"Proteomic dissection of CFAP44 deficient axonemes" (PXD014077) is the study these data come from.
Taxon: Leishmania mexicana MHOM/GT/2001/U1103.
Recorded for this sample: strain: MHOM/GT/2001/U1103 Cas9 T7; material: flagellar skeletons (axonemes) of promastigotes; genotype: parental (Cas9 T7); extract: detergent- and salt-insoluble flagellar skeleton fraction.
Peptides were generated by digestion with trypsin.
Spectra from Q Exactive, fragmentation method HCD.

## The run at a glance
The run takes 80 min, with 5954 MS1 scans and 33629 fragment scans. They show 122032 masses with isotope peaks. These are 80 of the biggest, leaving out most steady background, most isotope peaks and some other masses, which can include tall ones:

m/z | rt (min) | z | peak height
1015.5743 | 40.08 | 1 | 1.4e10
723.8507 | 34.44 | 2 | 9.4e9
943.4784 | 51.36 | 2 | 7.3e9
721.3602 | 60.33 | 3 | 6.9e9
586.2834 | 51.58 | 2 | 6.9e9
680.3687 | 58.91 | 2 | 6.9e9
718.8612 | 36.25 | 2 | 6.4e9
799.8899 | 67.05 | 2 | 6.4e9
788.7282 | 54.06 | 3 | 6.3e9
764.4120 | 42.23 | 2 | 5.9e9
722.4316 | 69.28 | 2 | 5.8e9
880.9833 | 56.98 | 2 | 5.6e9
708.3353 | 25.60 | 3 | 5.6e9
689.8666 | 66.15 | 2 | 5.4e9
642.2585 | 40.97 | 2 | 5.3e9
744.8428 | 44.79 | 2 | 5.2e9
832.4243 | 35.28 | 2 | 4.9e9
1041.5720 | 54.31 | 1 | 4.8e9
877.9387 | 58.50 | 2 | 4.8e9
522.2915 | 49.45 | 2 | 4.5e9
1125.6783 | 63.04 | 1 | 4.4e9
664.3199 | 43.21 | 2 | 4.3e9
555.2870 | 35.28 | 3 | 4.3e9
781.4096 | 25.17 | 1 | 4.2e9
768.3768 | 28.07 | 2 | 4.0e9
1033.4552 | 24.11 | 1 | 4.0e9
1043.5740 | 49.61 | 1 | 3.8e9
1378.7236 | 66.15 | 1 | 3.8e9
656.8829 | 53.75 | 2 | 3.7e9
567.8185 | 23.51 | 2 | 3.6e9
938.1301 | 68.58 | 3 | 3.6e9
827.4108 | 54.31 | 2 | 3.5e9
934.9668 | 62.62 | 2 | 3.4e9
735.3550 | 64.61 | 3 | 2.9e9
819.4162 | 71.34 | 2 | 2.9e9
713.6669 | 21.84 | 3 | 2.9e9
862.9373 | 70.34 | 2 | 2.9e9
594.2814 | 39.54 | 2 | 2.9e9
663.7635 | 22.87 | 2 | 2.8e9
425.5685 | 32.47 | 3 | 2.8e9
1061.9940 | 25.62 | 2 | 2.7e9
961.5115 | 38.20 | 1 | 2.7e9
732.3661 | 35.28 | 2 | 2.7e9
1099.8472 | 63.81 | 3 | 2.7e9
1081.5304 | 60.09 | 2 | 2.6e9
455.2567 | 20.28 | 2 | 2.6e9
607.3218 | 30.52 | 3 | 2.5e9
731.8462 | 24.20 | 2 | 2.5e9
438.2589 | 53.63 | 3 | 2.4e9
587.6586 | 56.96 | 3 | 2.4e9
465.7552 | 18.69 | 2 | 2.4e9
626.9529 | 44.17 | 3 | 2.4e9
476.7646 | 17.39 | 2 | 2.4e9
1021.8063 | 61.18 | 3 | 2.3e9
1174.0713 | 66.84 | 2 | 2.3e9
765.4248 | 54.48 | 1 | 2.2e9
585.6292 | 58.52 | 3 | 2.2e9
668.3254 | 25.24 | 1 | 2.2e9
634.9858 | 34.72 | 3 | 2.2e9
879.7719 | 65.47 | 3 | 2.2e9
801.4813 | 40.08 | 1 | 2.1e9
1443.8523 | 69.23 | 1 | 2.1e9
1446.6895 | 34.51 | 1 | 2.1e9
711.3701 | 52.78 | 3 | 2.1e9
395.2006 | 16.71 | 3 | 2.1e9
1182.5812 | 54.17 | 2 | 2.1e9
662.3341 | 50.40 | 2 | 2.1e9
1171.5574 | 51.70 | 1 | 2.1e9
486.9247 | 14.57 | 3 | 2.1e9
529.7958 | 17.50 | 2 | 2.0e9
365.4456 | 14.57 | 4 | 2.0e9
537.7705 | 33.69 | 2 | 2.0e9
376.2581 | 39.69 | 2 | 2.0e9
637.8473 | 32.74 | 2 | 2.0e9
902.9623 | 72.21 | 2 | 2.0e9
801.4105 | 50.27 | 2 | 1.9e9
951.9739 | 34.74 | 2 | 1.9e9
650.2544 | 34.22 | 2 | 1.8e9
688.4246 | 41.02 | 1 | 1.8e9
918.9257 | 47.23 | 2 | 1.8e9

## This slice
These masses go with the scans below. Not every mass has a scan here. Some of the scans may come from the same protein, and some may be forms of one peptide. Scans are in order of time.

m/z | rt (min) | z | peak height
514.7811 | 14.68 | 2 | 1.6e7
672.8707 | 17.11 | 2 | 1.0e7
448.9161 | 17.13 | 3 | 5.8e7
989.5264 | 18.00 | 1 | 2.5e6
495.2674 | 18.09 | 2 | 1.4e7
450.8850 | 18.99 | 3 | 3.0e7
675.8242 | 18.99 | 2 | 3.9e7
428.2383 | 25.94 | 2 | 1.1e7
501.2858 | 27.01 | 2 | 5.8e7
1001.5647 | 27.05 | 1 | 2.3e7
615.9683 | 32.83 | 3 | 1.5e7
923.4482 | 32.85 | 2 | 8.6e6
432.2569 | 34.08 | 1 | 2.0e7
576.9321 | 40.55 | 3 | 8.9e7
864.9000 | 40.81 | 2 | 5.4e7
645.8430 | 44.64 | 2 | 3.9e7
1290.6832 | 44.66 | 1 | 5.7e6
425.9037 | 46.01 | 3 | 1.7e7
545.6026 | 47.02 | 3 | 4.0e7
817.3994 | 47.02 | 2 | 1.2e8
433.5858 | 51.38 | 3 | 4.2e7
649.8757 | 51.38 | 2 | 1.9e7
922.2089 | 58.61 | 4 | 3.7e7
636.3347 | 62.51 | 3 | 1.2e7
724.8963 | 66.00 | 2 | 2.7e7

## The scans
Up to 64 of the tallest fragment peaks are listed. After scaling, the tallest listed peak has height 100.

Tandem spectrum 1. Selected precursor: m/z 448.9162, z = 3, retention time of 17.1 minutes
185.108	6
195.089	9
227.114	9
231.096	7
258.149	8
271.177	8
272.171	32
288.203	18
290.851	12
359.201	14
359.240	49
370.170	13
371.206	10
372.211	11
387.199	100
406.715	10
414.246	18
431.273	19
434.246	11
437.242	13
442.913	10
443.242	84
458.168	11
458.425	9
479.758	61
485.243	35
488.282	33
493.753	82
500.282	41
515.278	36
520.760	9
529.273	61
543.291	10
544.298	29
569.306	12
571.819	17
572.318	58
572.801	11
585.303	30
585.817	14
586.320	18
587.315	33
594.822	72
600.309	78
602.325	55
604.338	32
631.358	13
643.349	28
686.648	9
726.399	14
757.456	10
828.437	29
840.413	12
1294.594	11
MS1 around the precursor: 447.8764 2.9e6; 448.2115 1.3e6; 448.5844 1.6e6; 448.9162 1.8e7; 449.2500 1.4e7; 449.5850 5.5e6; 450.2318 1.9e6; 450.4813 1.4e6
Possible peptides:
1. RTELSRNEAIR, probability 99%
Source protein: Paraflagellar rod component par4 (LMXM_05_0040, E9AKA8)
Peak assignments: {"b(3)": 387.199, "precursor-NH3+++": 443.242, "b(8)++": 493.753, "y(10)++": 594.822, "b(9)++": 529.273, "y(5)": 602.325, "y(3)": 359.240, "b(4)": 500.282, "b(8)-NH3++": 485.243, "b(5)": 587.315, "y(4)": 488.282, "y(5)-NH3": 585.303, "y(7)-NH3": 828.437, "y(9)++": 544.298, "y(2)": 288.203, "b(10)++ isotope": 586.320, "b(10)++": 585.817, "a(3)": 359.201, "b(3)-NH3": 370.170, "b(5)-H2O": 569.306, "b(6)++": 372.211, "precursor-H2O+++": 442.913, "y(6)-NH3++": 371.206, "b(9)-NH3++": 520.760, "y(2)-NH3": 271.177, "TE internal": 231.096}

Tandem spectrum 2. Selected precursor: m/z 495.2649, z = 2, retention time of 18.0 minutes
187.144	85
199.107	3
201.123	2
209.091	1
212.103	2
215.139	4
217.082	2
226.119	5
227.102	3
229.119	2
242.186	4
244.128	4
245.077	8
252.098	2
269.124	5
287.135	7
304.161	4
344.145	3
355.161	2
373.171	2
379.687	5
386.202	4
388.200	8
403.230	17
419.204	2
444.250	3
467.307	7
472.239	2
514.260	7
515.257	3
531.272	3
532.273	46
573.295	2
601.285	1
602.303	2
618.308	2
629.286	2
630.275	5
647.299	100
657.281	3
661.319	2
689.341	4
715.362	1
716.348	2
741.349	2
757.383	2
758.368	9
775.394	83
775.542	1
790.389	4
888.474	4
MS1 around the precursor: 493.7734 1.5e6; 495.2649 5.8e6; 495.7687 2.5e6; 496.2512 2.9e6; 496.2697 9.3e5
Possible peptides:
1. TLKDEVER, probability 99%
Source protein: Paraflagellar rod component par4 (LMXM_05_0040, E9AKA8)
Peak assignments: {"y(5)": 647.299, "a(2)": 187.144, "y(6)": 775.394, "y(4)": 532.273, "y(3)": 403.230, "y(6)-NH3": 758.368, "y(6)++": 388.200, "DE internal": 245.077, "y(2)-NH3": 287.135, "y(4)-H2O": 514.260, "y(6)-NH3++": 379.687, "y(5)-NH3": 630.275, "y(7)": 888.474, "y(2)": 304.161, "b(2)": 215.139, "LK internal": 242.186, "y(3)-NH3": 386.202, "KD internal": 244.128, "DEV internal": 344.145, "EV internal": 229.119, "EV-CO internal": 201.123, "KDE-H2O internal": 355.161, "KDEV internal": 472.239, "y(5)-H2O": 629.286, "DE-CO internal": 217.082, "y(6)-H2O": 757.383, "KDE internal": 373.171}

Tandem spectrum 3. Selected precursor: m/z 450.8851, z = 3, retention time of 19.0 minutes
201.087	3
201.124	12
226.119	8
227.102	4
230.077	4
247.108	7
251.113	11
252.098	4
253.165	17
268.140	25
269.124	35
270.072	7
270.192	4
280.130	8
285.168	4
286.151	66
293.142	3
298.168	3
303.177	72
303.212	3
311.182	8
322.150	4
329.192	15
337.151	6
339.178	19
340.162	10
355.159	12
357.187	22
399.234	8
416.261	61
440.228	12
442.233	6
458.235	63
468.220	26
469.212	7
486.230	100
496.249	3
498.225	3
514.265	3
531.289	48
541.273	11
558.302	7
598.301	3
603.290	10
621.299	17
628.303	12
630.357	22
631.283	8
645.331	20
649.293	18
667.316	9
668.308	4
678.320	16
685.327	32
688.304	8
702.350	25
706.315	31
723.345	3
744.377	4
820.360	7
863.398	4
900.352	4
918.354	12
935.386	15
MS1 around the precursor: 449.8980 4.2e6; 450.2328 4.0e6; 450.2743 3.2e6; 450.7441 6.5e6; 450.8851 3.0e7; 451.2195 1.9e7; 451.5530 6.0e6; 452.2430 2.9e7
Possible peptides:
1. ERAEYGNDLQR, probability 99%
Source protein: Paraflagellar rod component par4 (LMXM_05_0040, E9AKA8)
Peak assignments: {"b(4)": 486.230, "y(2)": 303.177, "b(2)": 286.151, "a(4)": 458.235, "y(3)": 416.261, "y(4)": 531.289, "b(2)-NH3": 269.124, "y(6)-NH3": 685.327, "b(6)": 706.315, "b(4)-H2O": 468.220, "y(6)": 702.350, "b(2)-H2O": 268.140, "b(3)": 357.187, "y(5)": 645.331, "b(3)-H2O": 339.178, "b(5)": 649.293, "a(5)": 621.299, "a(6)": 678.320, "a(3)": 329.192, "b(8)": 935.386, "y(5)-NH3": 628.303, "b(8)-NH3": 918.354, "b(3)-NH3": 340.162, "b(6)-H2O": 688.304, "y(3)-NH3": 399.234, "b(5)-H2O": 631.283, "b(7)": 820.360, "ND internal": 230.077, "y(2)-H2O": 285.168, "y(4)-NH3": 514.265, "AE internal": 201.087}

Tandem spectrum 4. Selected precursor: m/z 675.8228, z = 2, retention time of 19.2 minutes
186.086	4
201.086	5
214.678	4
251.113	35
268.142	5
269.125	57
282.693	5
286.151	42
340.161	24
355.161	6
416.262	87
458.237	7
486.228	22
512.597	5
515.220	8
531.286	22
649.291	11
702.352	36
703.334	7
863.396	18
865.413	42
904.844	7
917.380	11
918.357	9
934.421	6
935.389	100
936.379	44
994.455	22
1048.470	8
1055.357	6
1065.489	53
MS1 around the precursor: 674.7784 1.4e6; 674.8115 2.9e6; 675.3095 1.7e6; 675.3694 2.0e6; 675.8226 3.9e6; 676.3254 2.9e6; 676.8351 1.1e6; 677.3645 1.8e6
The same neutral mass as scan 3, in a different charge state and at about the same time. The peaks in common include that scan's b(2), b(4), b(5), b(8), y(3), y(4) and y(6).
Possible peptides:
1. ERAEYGNDLQR, probability 99%
Source protein: Paraflagellar rod component par4 (LMXM_05_0040, E9AKA8)
Peak assignments: {"b(8)": 935.389, "y(3)": 416.262, "b(2)-NH3": 269.125, "y(9)": 1065.489, "y(7)": 865.413, "b(2)": 286.151, "y(6)": 702.352, "b(3)-NH3": 340.161, "y(4)": 531.286, "y(8)": 994.455, "b(4)": 486.228, "b(5)": 649.291, "b(8)-H2O": 917.380, "b(8)-NH3": 918.357, "b(9)": 1048.470, "a(4)": 458.237, "b(2)-H2O": 268.142, "AE internal": 201.086}

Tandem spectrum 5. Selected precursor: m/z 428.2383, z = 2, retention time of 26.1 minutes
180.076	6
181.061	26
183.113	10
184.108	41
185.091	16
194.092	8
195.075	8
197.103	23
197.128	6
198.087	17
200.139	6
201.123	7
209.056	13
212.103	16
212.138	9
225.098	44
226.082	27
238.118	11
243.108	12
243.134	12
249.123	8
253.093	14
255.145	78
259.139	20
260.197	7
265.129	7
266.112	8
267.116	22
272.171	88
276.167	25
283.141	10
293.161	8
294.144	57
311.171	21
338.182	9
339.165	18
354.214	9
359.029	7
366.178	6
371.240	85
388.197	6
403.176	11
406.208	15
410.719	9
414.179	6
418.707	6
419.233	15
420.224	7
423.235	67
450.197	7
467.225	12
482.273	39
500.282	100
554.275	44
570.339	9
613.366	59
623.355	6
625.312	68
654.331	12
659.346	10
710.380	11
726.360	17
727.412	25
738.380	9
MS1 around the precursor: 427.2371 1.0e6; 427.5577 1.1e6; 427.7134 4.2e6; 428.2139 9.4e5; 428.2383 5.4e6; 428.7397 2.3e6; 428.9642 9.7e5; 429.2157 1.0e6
Possible peptides:
1. QNIEVPR, probability 99%
Source protein: Paraflagellar rod component par4 (LMXM_05_0040, E9AKA8)
Peak assignments: {"y(4)": 500.282, "y(2)": 272.171, "y(3)": 371.240, "y(2)-NH3": 255.145, "y(5)": 613.366, "b(2)-H2O": 225.098, "y(4)-H2O": 482.273, "b(2)-NH3": 226.082, "y(6)": 727.412, "b(3)-NH3": 339.165, "precursor-H2O++": 419.233, "b(4)-H2O": 467.225, "b(2)": 243.108, "IE internal": 243.134, "y(6)-NH3": 710.380, "b(3)-H2O": 338.182, "y(3)-NH3": 354.214, "VP internal": 197.128}
Probable second peptide in the scan: QTAMFTR (2+, m/z 427.71): y(2) 276.167, y(3) 423.235, y(4) 554.275, y(5) 625.312, y(6) 726.360

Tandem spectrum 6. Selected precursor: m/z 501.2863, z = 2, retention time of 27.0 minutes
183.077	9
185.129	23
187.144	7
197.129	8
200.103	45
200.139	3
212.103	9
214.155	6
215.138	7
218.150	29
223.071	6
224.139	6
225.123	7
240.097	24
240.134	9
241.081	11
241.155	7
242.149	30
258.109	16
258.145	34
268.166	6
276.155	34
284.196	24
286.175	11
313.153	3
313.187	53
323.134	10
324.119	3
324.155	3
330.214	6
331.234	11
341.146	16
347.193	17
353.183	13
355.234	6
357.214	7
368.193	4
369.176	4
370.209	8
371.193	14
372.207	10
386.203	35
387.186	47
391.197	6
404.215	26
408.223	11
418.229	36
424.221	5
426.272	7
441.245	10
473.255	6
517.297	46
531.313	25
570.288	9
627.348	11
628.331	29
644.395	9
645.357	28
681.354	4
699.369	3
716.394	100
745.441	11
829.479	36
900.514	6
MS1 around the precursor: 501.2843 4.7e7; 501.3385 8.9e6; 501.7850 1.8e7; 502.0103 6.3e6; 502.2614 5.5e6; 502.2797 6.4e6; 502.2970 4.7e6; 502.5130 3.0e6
Possible peptides:
1. TAIAQLQEK, probability 99%
Source protein: Paraflagellar rod component par4 (LMXM_05_0040, E9AKA8)
Peak assignments: {"y(6)": 716.394, "IAQ internal": 313.187, "y(3)-NH3": 387.186, "y(4)": 517.297, "AQ internal": 200.103, "y(7)": 829.479, "y(3)-H2O": 386.203, "y(2)-H2O": 258.145, "y(2)": 276.155, "QL internal": 242.149, "y(5)-NH3": 628.331, "y(5)": 645.357, "y(3)": 404.215, "AI internal": 185.129, "LQE internal": 371.193, "LQE-H2O internal": 353.183, "b(3)": 286.175, "y(5)-H2O": 627.348, "AQLQ internal": 441.245, "QLQ internal": 370.209, "IAQL internal": 426.272, "b(4)": 357.214, "b(3)-H2O": 268.166, "y(8)": 900.514, "QL-CO internal": 214.155, "y(6)-NH3": 699.369}
Probable second peptide in the scan: EQTLIAAEK (2+, m/z 501.78): b(2) 258.109, y(3) 347.193, y(4) 418.229, y(5) 531.313, y(6) 644.395, y(7) 745.441

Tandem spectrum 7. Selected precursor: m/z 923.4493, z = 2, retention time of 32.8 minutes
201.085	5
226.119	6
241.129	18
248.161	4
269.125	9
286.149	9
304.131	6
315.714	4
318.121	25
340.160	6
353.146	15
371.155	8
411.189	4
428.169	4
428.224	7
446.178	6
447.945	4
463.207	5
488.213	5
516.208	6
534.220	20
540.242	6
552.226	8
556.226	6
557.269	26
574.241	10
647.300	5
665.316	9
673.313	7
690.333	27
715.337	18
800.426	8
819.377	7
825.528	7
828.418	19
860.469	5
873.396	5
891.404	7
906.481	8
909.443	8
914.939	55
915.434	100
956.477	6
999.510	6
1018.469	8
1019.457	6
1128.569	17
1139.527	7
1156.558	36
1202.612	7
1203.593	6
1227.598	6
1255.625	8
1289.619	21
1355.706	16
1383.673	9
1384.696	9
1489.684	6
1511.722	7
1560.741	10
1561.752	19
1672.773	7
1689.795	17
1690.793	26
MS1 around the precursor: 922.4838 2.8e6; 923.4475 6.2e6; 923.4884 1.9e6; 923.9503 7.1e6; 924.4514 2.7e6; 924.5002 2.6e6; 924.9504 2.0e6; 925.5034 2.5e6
Possible peptides:
1. REAAESAIQAEVQQC[Carbamidomethyl]R, probability 99%
Source protein: Paraflagellar rod component par4 (LMXM_05_0040, E9AKA8)
Peak assignments: {"precursor-NH3++ isotope": 915.434, "precursor-NH3++": 914.939, "b(11)": 1156.558, "y(5)": 690.333, "y(15) isotope": 1690.793, "b(5)": 557.269, "y(2)-NH3": 318.121, "y(11)": 1289.619, "b(8)": 828.418, "b(7)": 715.337, "y(15)": 1689.795, "a(11)": 1128.569, "y(14)": 1560.741, "y(4)-NH3": 574.241, "b(13)": 1383.673, "b(2)": 286.149, "b(2)-NH3": 269.125, "a(8)": 800.426, "b(12)": 1255.625, "y(8)": 1018.469, "y(6)": 819.377, "b(4)": 428.224, "y(15)-NH3": 1672.773, "b(14)": 1511.722, "b(11)-NH3": 1139.527, "y(5)-NH3": 673.313, "y(3)-NH3": 446.178, "b(5)-NH3": 540.242, "b(9)": 956.477, "y(13)": 1489.684, "b(3)-NH3": 340.160, "y(3)": 463.207, "EA internal": 201.085, "y(7)-NH3": 873.396}

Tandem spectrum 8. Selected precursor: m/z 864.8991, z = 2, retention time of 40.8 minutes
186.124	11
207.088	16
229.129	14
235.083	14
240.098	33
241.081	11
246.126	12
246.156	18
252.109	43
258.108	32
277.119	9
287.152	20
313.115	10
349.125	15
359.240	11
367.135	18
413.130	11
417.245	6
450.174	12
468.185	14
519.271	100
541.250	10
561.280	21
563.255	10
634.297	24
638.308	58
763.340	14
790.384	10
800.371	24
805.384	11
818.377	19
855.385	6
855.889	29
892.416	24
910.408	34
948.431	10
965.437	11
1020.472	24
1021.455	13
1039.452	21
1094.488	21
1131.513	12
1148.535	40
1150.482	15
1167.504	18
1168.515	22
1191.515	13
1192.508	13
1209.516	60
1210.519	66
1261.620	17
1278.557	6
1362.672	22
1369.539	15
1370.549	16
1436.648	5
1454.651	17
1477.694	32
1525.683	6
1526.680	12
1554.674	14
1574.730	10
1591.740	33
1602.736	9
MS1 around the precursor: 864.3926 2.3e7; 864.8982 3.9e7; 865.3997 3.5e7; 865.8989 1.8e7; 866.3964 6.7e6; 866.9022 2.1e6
Possible peptides:
1. HNDTIQQSMQELER, probability 99%
Source protein: Paraflagellar rod component par4 (LMXM_05_0040, E9AKA8)
Peak assignments: {"b(2)": 252.109, "y(9)": 1148.535, "y(13)": 1591.740, "y(12)": 1477.694, "precursor-H2O++": 855.889, "y(8)": 1020.472, "y(7)": 892.416, "y(11)": 1362.672, "b(3)": 367.135, "y(10)": 1261.620, "b(3)-H2O": 349.125, "b(4)": 468.185, "b(13)": 1554.674, "b(2)-NH3": 235.083, "y(9)-NH3": 1131.513, "b(4)-H2O": 450.174, "a(13)": 1526.680, "y(6)": 805.384, "b(5)-H2O": 563.255, "y(13)-NH3": 1574.730, "y(3)": 417.245}
Probable second peptide in the scan: EQFRQEFEDC[Carbamidomethyl]IAR (2+, m/z 864.39): y(2) 246.156, b(2) 258.108, y(3) 359.240, y(4) 519.271, b(4) 561.280, y(5) 634.297, y(6) 763.340, b(6) 818.377, y(7) 910.408, y(8) 1039.452, b(8) 1094.488, y(9) 1167.504, b(9) 1209.516, b(10) 1369.539

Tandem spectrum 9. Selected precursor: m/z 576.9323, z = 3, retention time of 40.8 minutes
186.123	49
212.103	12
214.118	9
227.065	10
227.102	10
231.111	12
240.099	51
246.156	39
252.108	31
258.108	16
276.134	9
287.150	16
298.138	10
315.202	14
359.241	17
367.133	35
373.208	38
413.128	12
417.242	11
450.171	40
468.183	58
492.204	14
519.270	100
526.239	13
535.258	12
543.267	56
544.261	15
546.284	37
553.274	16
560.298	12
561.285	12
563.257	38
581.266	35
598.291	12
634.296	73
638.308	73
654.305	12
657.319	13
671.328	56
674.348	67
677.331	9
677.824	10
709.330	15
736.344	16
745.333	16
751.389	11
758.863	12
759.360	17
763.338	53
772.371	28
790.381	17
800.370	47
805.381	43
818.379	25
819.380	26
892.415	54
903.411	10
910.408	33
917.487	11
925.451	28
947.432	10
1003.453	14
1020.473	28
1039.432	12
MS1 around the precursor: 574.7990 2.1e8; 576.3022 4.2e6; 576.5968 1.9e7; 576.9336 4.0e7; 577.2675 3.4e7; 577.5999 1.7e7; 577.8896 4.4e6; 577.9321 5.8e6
The same neutral mass as scan 8, at another charge and at about the same time. Shared peaks include that scan's b(2), b(3), b(4), y(3), y(6), y(7) and y(8).
Possible peptides:
1. HNDTIQQSMQELER, probability 90%
Source protein: Paraflagellar rod component par4 (LMXM_05_0040, E9AKA8)
Peak assignments: {"y(5)": 674.348, "b(4)": 468.183, "y(7)": 892.415, "y(6)": 805.381, "b(4)-H2O": 450.171, "b(5)-H2O": 563.257, "y(4)": 546.284, "b(5)": 581.266, "b(3)": 367.133, "b(2)": 252.108, "y(8)": 1020.473, "b(7)-H2O": 819.380, "a(5)": 553.274, "b(6)": 709.330, "y(8)-NH3": 1003.453, "y(5)-NH3": 657.319, "y(3)": 417.242}
Probable second peptide in the scan: EQFRQEFEDC[Carbamidomethyl]IAR (3+, m/z 576.60): y(2) 246.156, b(2) 258.108, y(3) 359.241, y(4) 519.270, y(5) 634.296, y(6) 763.338, b(6) 818.379, y(7) 910.408

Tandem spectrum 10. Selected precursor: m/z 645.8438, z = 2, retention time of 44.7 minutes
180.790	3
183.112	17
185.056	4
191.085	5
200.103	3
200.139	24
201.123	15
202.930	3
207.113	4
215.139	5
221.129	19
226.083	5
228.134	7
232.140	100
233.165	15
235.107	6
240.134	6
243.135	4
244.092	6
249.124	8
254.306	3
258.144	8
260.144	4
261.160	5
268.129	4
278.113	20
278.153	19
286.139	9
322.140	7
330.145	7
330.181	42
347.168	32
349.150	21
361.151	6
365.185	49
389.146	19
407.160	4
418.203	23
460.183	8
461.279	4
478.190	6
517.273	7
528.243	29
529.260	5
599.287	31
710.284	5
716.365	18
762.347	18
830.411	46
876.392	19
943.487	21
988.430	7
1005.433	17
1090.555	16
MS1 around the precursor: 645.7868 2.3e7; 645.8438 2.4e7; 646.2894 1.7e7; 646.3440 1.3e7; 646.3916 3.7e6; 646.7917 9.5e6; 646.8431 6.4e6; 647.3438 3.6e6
Possible peptides:
1. VTFLNAQVAN[Deamidated]GR, probability 99%
Source protein: Paraflagellar rod component par4 (LMXM_05_0040, E9AKA8)
Peak assignments: {"y(2)": 232.140, "y(8)": 830.411, "b(3)-H2O": 330.181, "y(3)": 347.168, "LN-CO internal": 200.139, "y(4)": 418.203, "y(9)": 943.487, "TF-CO internal": 221.129, "y(7)": 716.365, "b(2)-H2O": 183.112, "y(10)": 1090.555, "b(2)": 201.123, "FL-CO internal": 233.165, "VAN[Deamidated] internal": 286.139, "TF internal": 249.124, "y(5)": 517.273, "LN internal": 228.134, "y(3)-NH3": 330.145, "AN[Deamidated]G internal": 244.092, "FL internal": 261.160, "b(4)": 461.279, "AQ internal": 200.103}

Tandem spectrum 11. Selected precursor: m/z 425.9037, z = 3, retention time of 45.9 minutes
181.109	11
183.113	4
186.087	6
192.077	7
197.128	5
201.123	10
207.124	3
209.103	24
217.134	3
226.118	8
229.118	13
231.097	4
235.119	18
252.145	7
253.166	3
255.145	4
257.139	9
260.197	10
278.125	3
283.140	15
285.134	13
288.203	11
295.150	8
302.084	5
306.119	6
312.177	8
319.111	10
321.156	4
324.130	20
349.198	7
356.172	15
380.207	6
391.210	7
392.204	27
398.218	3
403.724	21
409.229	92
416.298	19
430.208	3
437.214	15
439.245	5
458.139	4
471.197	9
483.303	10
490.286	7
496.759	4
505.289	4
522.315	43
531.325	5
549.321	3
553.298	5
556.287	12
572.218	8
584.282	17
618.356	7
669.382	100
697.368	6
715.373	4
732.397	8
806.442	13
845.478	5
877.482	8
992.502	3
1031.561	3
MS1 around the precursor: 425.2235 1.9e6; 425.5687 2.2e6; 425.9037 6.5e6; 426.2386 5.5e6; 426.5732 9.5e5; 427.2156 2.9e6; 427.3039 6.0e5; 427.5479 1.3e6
Possible peptides:
1. GILDAHFIPHR, probability 99%
Source protein: Paraflagellar rod component par4 (LMXM_05_0040, E9AKA8)
Peak assignments: {"y(5)": 669.382, "y(3)": 409.229, "y(4)": 522.315, "y(3)-NH3": 392.204, "AH internal": 209.103, "y(6)++": 403.724, "DAH internal": 324.130, "PH internal": 235.119, "AHF internal": 356.172, "LDAH internal": 437.214, "LD internal": 229.118, "y(6)": 806.442, "HF internal": 285.134, "AH-CO internal": 181.109, "LD-CO internal": 201.123, "DAHF internal": 471.197, "HF-CO internal": 257.139, "y(2)-NH3": 295.150, "y(2)": 312.177, "y(7)": 877.482, "y(9)++": 553.298, "y(7)++": 439.245, "y(8)++": 496.759, "y(4)-NH3": 505.289, "y(8)": 992.502, "HFI internal": 398.218, "PH-CO internal": 207.124}

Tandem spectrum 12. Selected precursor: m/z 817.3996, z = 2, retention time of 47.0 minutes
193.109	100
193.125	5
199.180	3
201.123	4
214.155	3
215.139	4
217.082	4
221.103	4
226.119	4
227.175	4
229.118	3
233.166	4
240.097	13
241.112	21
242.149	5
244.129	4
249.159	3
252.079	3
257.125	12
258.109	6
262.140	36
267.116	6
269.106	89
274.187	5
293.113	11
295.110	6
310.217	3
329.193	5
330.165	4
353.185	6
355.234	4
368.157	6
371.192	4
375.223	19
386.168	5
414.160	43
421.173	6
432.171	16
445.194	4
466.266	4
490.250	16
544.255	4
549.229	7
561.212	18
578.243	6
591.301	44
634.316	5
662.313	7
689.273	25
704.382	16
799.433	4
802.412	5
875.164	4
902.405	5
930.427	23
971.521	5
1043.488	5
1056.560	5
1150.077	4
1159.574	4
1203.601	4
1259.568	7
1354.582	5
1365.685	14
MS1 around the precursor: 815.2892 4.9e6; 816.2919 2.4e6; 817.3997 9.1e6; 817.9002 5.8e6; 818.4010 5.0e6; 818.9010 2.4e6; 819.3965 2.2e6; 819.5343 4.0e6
Possible peptides:
1. HMYEQQLITDLDK, probability 99%
Source protein: Paraflagellar rod component par4 (LMXM_05_0040, E9AKA8)
Peak assignments: {"b(2)": 269.106, "y(5)": 591.301, "b(3)-H2O": 414.160, "y(2)": 262.140, "b(5)": 689.273, "b(7)": 930.427, "a(2)": 241.112, "y(3)": 375.223, "b(4)": 561.212, "y(6)": 704.382, "y(4)": 490.250, "b(3)": 432.171, "y(11)": 1365.685, "EQ-H2O internal": 240.097, "QQ internal": 257.125, "YE internal": 293.113, "b(10)": 1259.568, "YEQQ internal": 549.229, "EQ internal": 258.109, "MY-CO internal": 267.116, "EQQ-H2O internal": 368.157, "YEQ internal": 421.173, "MY internal": 295.110, "b(8)": 1043.488, "EQQ internal": 386.168, "y(9)-NH3": 1056.560, "QL internal": 242.149, "ITD internal": 330.165, "y(2)-H2O": 244.129, "TDLD internal": 445.194, "QLI internal": 355.234, "DL-CO internal": 201.123, "LI internal": 227.175, "IT internal": 215.139, "TD internal": 217.082, "DL internal": 229.118, "QL-CO internal": 214.155, "LI-CO internal": 199.180}

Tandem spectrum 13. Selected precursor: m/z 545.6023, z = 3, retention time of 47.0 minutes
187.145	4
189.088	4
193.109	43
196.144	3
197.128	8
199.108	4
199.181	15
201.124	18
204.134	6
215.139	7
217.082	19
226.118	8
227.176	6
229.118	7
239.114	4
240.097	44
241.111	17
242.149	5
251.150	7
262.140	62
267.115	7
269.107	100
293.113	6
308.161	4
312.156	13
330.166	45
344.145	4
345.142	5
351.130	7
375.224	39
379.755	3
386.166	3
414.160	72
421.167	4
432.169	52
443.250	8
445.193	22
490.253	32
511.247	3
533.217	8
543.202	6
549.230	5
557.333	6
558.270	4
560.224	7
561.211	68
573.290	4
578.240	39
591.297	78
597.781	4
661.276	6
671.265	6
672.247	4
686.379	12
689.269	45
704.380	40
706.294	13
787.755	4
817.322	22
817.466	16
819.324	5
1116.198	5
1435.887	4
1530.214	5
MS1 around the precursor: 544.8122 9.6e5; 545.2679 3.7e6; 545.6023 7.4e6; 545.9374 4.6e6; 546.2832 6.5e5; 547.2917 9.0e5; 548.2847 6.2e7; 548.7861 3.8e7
Possible peptides:
1. HMYEQQLITDLDK with an M+1 precursor, probability 99%
Source protein: Paraflagellar rod component par4 (LMXM_05_0040, E9AKA8)
Peak assignments: {"b(2)": 269.107, "y(5)": 591.297, "b(3)-H2O": 414.160, "b(4)": 561.211, "y(2)": 262.140, "b(3)": 432.169, "b(5)": 689.269, "ITD internal": 330.166, "y(6)": 704.380, "y(3)": 375.224, "y(4)": 490.253, "b(6)": 817.322, "TDLD internal": 445.193, "TD internal": 217.082, "DL-CO internal": 201.124, "a(2)": 241.111, "y(7)": 817.466, "LI-CO internal": 199.181, "ITD-H2O internal": 312.156, "IT-H2O internal": 197.128, "LITD internal": 443.250, "a(4)": 533.217, "IT internal": 215.139, "DL internal": 229.118, "b(5)-H2O": 671.265, "b(4)-H2O": 543.202, "a(5)": 661.276, "LI internal": 227.176, "YE internal": 293.113, "b(5)++": 345.142, "YEQQ internal": 549.230, "QL internal": 242.149, "b(5)-NH3": 672.247, "IT-CO internal": 187.145, "DLD internal": 344.145, "y(5)-H2O": 573.290, "TD-CO internal": 189.088, "EQQ internal": 386.166}

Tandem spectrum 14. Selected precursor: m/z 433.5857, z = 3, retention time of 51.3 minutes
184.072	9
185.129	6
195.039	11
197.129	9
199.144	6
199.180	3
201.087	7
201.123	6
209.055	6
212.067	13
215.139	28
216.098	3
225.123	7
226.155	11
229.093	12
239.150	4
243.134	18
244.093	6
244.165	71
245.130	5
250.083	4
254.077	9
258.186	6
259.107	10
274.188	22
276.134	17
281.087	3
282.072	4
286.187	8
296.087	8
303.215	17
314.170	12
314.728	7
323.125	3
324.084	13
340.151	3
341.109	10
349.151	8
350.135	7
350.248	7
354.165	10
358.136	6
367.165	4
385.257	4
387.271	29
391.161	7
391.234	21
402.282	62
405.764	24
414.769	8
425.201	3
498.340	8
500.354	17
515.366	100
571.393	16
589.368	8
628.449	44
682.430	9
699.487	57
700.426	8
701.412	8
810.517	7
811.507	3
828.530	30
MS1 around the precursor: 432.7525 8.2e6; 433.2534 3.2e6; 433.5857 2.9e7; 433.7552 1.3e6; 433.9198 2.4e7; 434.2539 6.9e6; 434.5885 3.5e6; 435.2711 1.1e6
Possible peptides:
1. NNELEALLVRK, probability 99%
Source protein: Paraflagellar rod component par4 (LMXM_05_0040, E9AKA8)
Peak assignments: {"y(4)": 515.366, "y(3)": 402.282, "y(6)": 699.487, "y(5)": 628.449, "y(7)": 828.530, "EL-CO internal": 215.139, "y(7)-H2O++": 405.764, "EL internal": 243.134, "y(2)": 303.215, "b(2)-NH3": 212.067, "LEA internal": 314.170, "b(2)": 229.093, "b(3)-NH3": 341.109, "y(7)++": 414.769, "y(4)-NH3": 498.340, "y(2)-NH3": 286.187, "EA internal": 201.087, "y(7)-H2O": 810.517, "y(5)++": 314.728, "EL-H2O internal": 225.123, "y(6)++": 350.248, "AL internal": 185.129, "y(4)++": 258.186, "NE internal": 244.093, "b(3)": 358.136, "y(3)-NH3": 385.257, "y(7)-NH3": 811.507, "NE-CO internal": 216.098}

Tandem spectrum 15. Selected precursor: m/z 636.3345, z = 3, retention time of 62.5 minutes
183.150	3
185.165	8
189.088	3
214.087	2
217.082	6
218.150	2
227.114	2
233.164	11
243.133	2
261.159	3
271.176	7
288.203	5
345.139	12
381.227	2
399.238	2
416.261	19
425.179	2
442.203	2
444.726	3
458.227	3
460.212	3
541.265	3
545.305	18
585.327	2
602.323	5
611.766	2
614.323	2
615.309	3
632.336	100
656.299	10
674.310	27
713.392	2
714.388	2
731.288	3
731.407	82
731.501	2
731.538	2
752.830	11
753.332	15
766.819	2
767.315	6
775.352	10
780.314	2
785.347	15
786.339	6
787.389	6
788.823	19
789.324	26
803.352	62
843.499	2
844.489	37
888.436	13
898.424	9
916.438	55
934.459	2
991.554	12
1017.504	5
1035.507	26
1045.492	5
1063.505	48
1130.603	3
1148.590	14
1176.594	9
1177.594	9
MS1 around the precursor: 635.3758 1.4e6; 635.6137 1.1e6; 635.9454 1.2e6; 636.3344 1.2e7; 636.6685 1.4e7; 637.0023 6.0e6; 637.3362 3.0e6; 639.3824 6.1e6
Possible peptides:
1. ESSRVDELFLVSEQLR, probability 99%
Source protein: Paraflagellar rod component par4 (LMXM_05_0040, E9AKA8)
Peak assignments: {"y(5)": 632.336, "y(6)": 731.407, "b(7)": 803.352, "b(8)": 916.438, "b(9)": 1063.505, "y(7)": 844.489, "b(6)": 674.310, "a(9)": 1035.507, "y(3)": 416.261, "y(4)": 545.305, "b(7)-H2O": 785.347, "a(10)": 1148.590, "a(8)": 888.436, "SEQ internal": 345.139, "y(8)": 991.554, "LF-CO internal": 233.164, "b(6)-H2O": 656.299, "b(10) isotope": 1177.594, "b(8)-H2O": 898.424, "b(10)": 1176.594, "y(2)-NH3": 271.176, "b(2)": 217.082, "b(9)-H2O": 1045.492, "y(2)": 288.203, "y(5)-NH3": 615.309, "LF internal": 261.159, "b(4)": 460.212, "SEQL internal": 458.227, "a(2)": 189.088, "b(4)-H2O": 442.203, "y(3)-NH3": 399.238, "y(5)-H2O": 614.323, "y(6)-H2O": 713.392, "EL internal": 243.133}

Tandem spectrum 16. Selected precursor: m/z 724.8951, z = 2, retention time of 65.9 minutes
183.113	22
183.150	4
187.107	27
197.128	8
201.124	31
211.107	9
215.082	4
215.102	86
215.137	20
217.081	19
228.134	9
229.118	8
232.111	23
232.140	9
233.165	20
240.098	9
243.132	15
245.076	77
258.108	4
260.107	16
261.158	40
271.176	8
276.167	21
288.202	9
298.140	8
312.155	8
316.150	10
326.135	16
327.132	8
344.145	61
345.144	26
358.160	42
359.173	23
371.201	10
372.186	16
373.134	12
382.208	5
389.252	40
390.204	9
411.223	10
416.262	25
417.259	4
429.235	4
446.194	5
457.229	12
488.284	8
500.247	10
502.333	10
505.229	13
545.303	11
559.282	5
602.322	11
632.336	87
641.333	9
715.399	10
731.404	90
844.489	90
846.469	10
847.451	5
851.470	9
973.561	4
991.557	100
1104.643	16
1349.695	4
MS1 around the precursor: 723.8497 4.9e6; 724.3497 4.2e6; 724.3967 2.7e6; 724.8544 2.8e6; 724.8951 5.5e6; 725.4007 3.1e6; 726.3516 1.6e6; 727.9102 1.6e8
Possible peptides:
1. VDELFLVSEQLR with an M+1 precursor, probability 99%
Source protein: Paraflagellar rod component par4 (LMXM_05_0040, E9AKA8)
Peak assignments: {"y(8)": 991.557, "y(6)": 731.404, "y(7)": 844.489, "y(5)": 632.336, "b(2)": 215.102, "DE internal": 245.076, "b(3)": 344.145, "DEL internal": 358.160, "LF internal": 261.158, "a(2)": 187.107, "y(3)": 416.262, "LF-CO internal": 233.165, "EL-CO internal": 215.137, "SE internal": 217.081, "b(3)-H2O": 326.135, "y(9)": 1104.643, "EL internal": 243.132, "DELF internal": 505.229, "b(4)": 457.229, "y(4)": 545.303, "a(3)": 316.150, "EQ-H2O internal": 240.098, "ELF internal": 390.204, "y(2)": 288.202, "y(2)-NH3": 271.176, "EQ internal": 258.108, "a(4)": 429.235}

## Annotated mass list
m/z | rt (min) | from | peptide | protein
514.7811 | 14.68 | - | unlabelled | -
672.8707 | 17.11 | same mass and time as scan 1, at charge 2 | RTELSRNEAIR | Paraflagellar rod component par4 (E9AKA8)
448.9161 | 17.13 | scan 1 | RTELSRNEAIR | Paraflagellar rod component par4 (E9AKA8)
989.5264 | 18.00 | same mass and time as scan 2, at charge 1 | TLKDEVER | Paraflagellar rod component par4 (E9AKA8)
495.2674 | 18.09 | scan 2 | TLKDEVER | Paraflagellar rod component par4 (E9AKA8)
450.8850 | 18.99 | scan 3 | ERAEYGNDLQR | Paraflagellar rod component par4 (E9AKA8)
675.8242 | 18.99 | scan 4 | ERAEYGNDLQR | Paraflagellar rod component par4 (E9AKA8)
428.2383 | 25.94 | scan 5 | QNIEVPR | Paraflagellar rod component par4 (E9AKA8)
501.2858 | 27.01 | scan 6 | TAIAQLQEK | Paraflagellar rod component par4 (E9AKA8)
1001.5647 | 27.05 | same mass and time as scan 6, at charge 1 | TAIAQLQEK | Paraflagellar rod component par4 (E9AKA8)
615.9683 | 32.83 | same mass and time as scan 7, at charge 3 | REAAESAIQAEVQQC[Carbamidomethyl]R | Paraflagellar rod component par4 (E9AKA8)
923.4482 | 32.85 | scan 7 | REAAESAIQAEVQQC[Carbamidomethyl]R | Paraflagellar rod component par4 (E9AKA8)
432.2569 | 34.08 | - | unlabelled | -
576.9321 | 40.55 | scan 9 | HNDTIQQSMQELER | Paraflagellar rod component par4 (E9AKA8)
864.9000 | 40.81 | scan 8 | HNDTIQQSMQELER | Paraflagellar rod component par4 (E9AKA8)
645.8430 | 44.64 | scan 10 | VTFLNAQVAN[Deamidated]GR | Paraflagellar rod component par4 (E9AKA8)
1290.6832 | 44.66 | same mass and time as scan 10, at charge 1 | VTFLNAQVAN[Deamidated]GR | Paraflagellar rod component par4 (E9AKA8)
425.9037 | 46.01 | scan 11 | GILDAHFIPHR | Paraflagellar rod component par4 (E9AKA8)
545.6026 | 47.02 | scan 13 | HMYEQQLITDLDK with an M+1 precursor | Paraflagellar rod component par4 (E9AKA8)
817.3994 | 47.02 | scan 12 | HMYEQQLITDLDK | Paraflagellar rod component par4 (E9AKA8)
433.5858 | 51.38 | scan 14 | NNELEALLVRK | Paraflagellar rod component par4 (E9AKA8)
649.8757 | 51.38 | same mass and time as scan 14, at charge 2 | NNELEALLVRK | Paraflagellar rod component par4 (E9AKA8)
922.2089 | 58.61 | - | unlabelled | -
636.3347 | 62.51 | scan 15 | ESSRVDELFLVSEQLR | Paraflagellar rod component par4 (E9AKA8)
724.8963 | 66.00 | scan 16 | VDELFLVSEQLR with an M+1 precursor | Paraflagellar rod component par4 (E9AKA8)

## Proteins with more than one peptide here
- Scans 1, 2, 3, 4, 5, 6, 7, 8, 9, 10, 11, 12, 13, 14, 15 and 16: 13 peptides of Paraflagellar rod component par4 (LMXM_05_0040, E9AKA8). These scans cover residues 326-341, 351-361, 369-389, 393-417, 430-442, 477-510 and 550-568 of its 581 residues.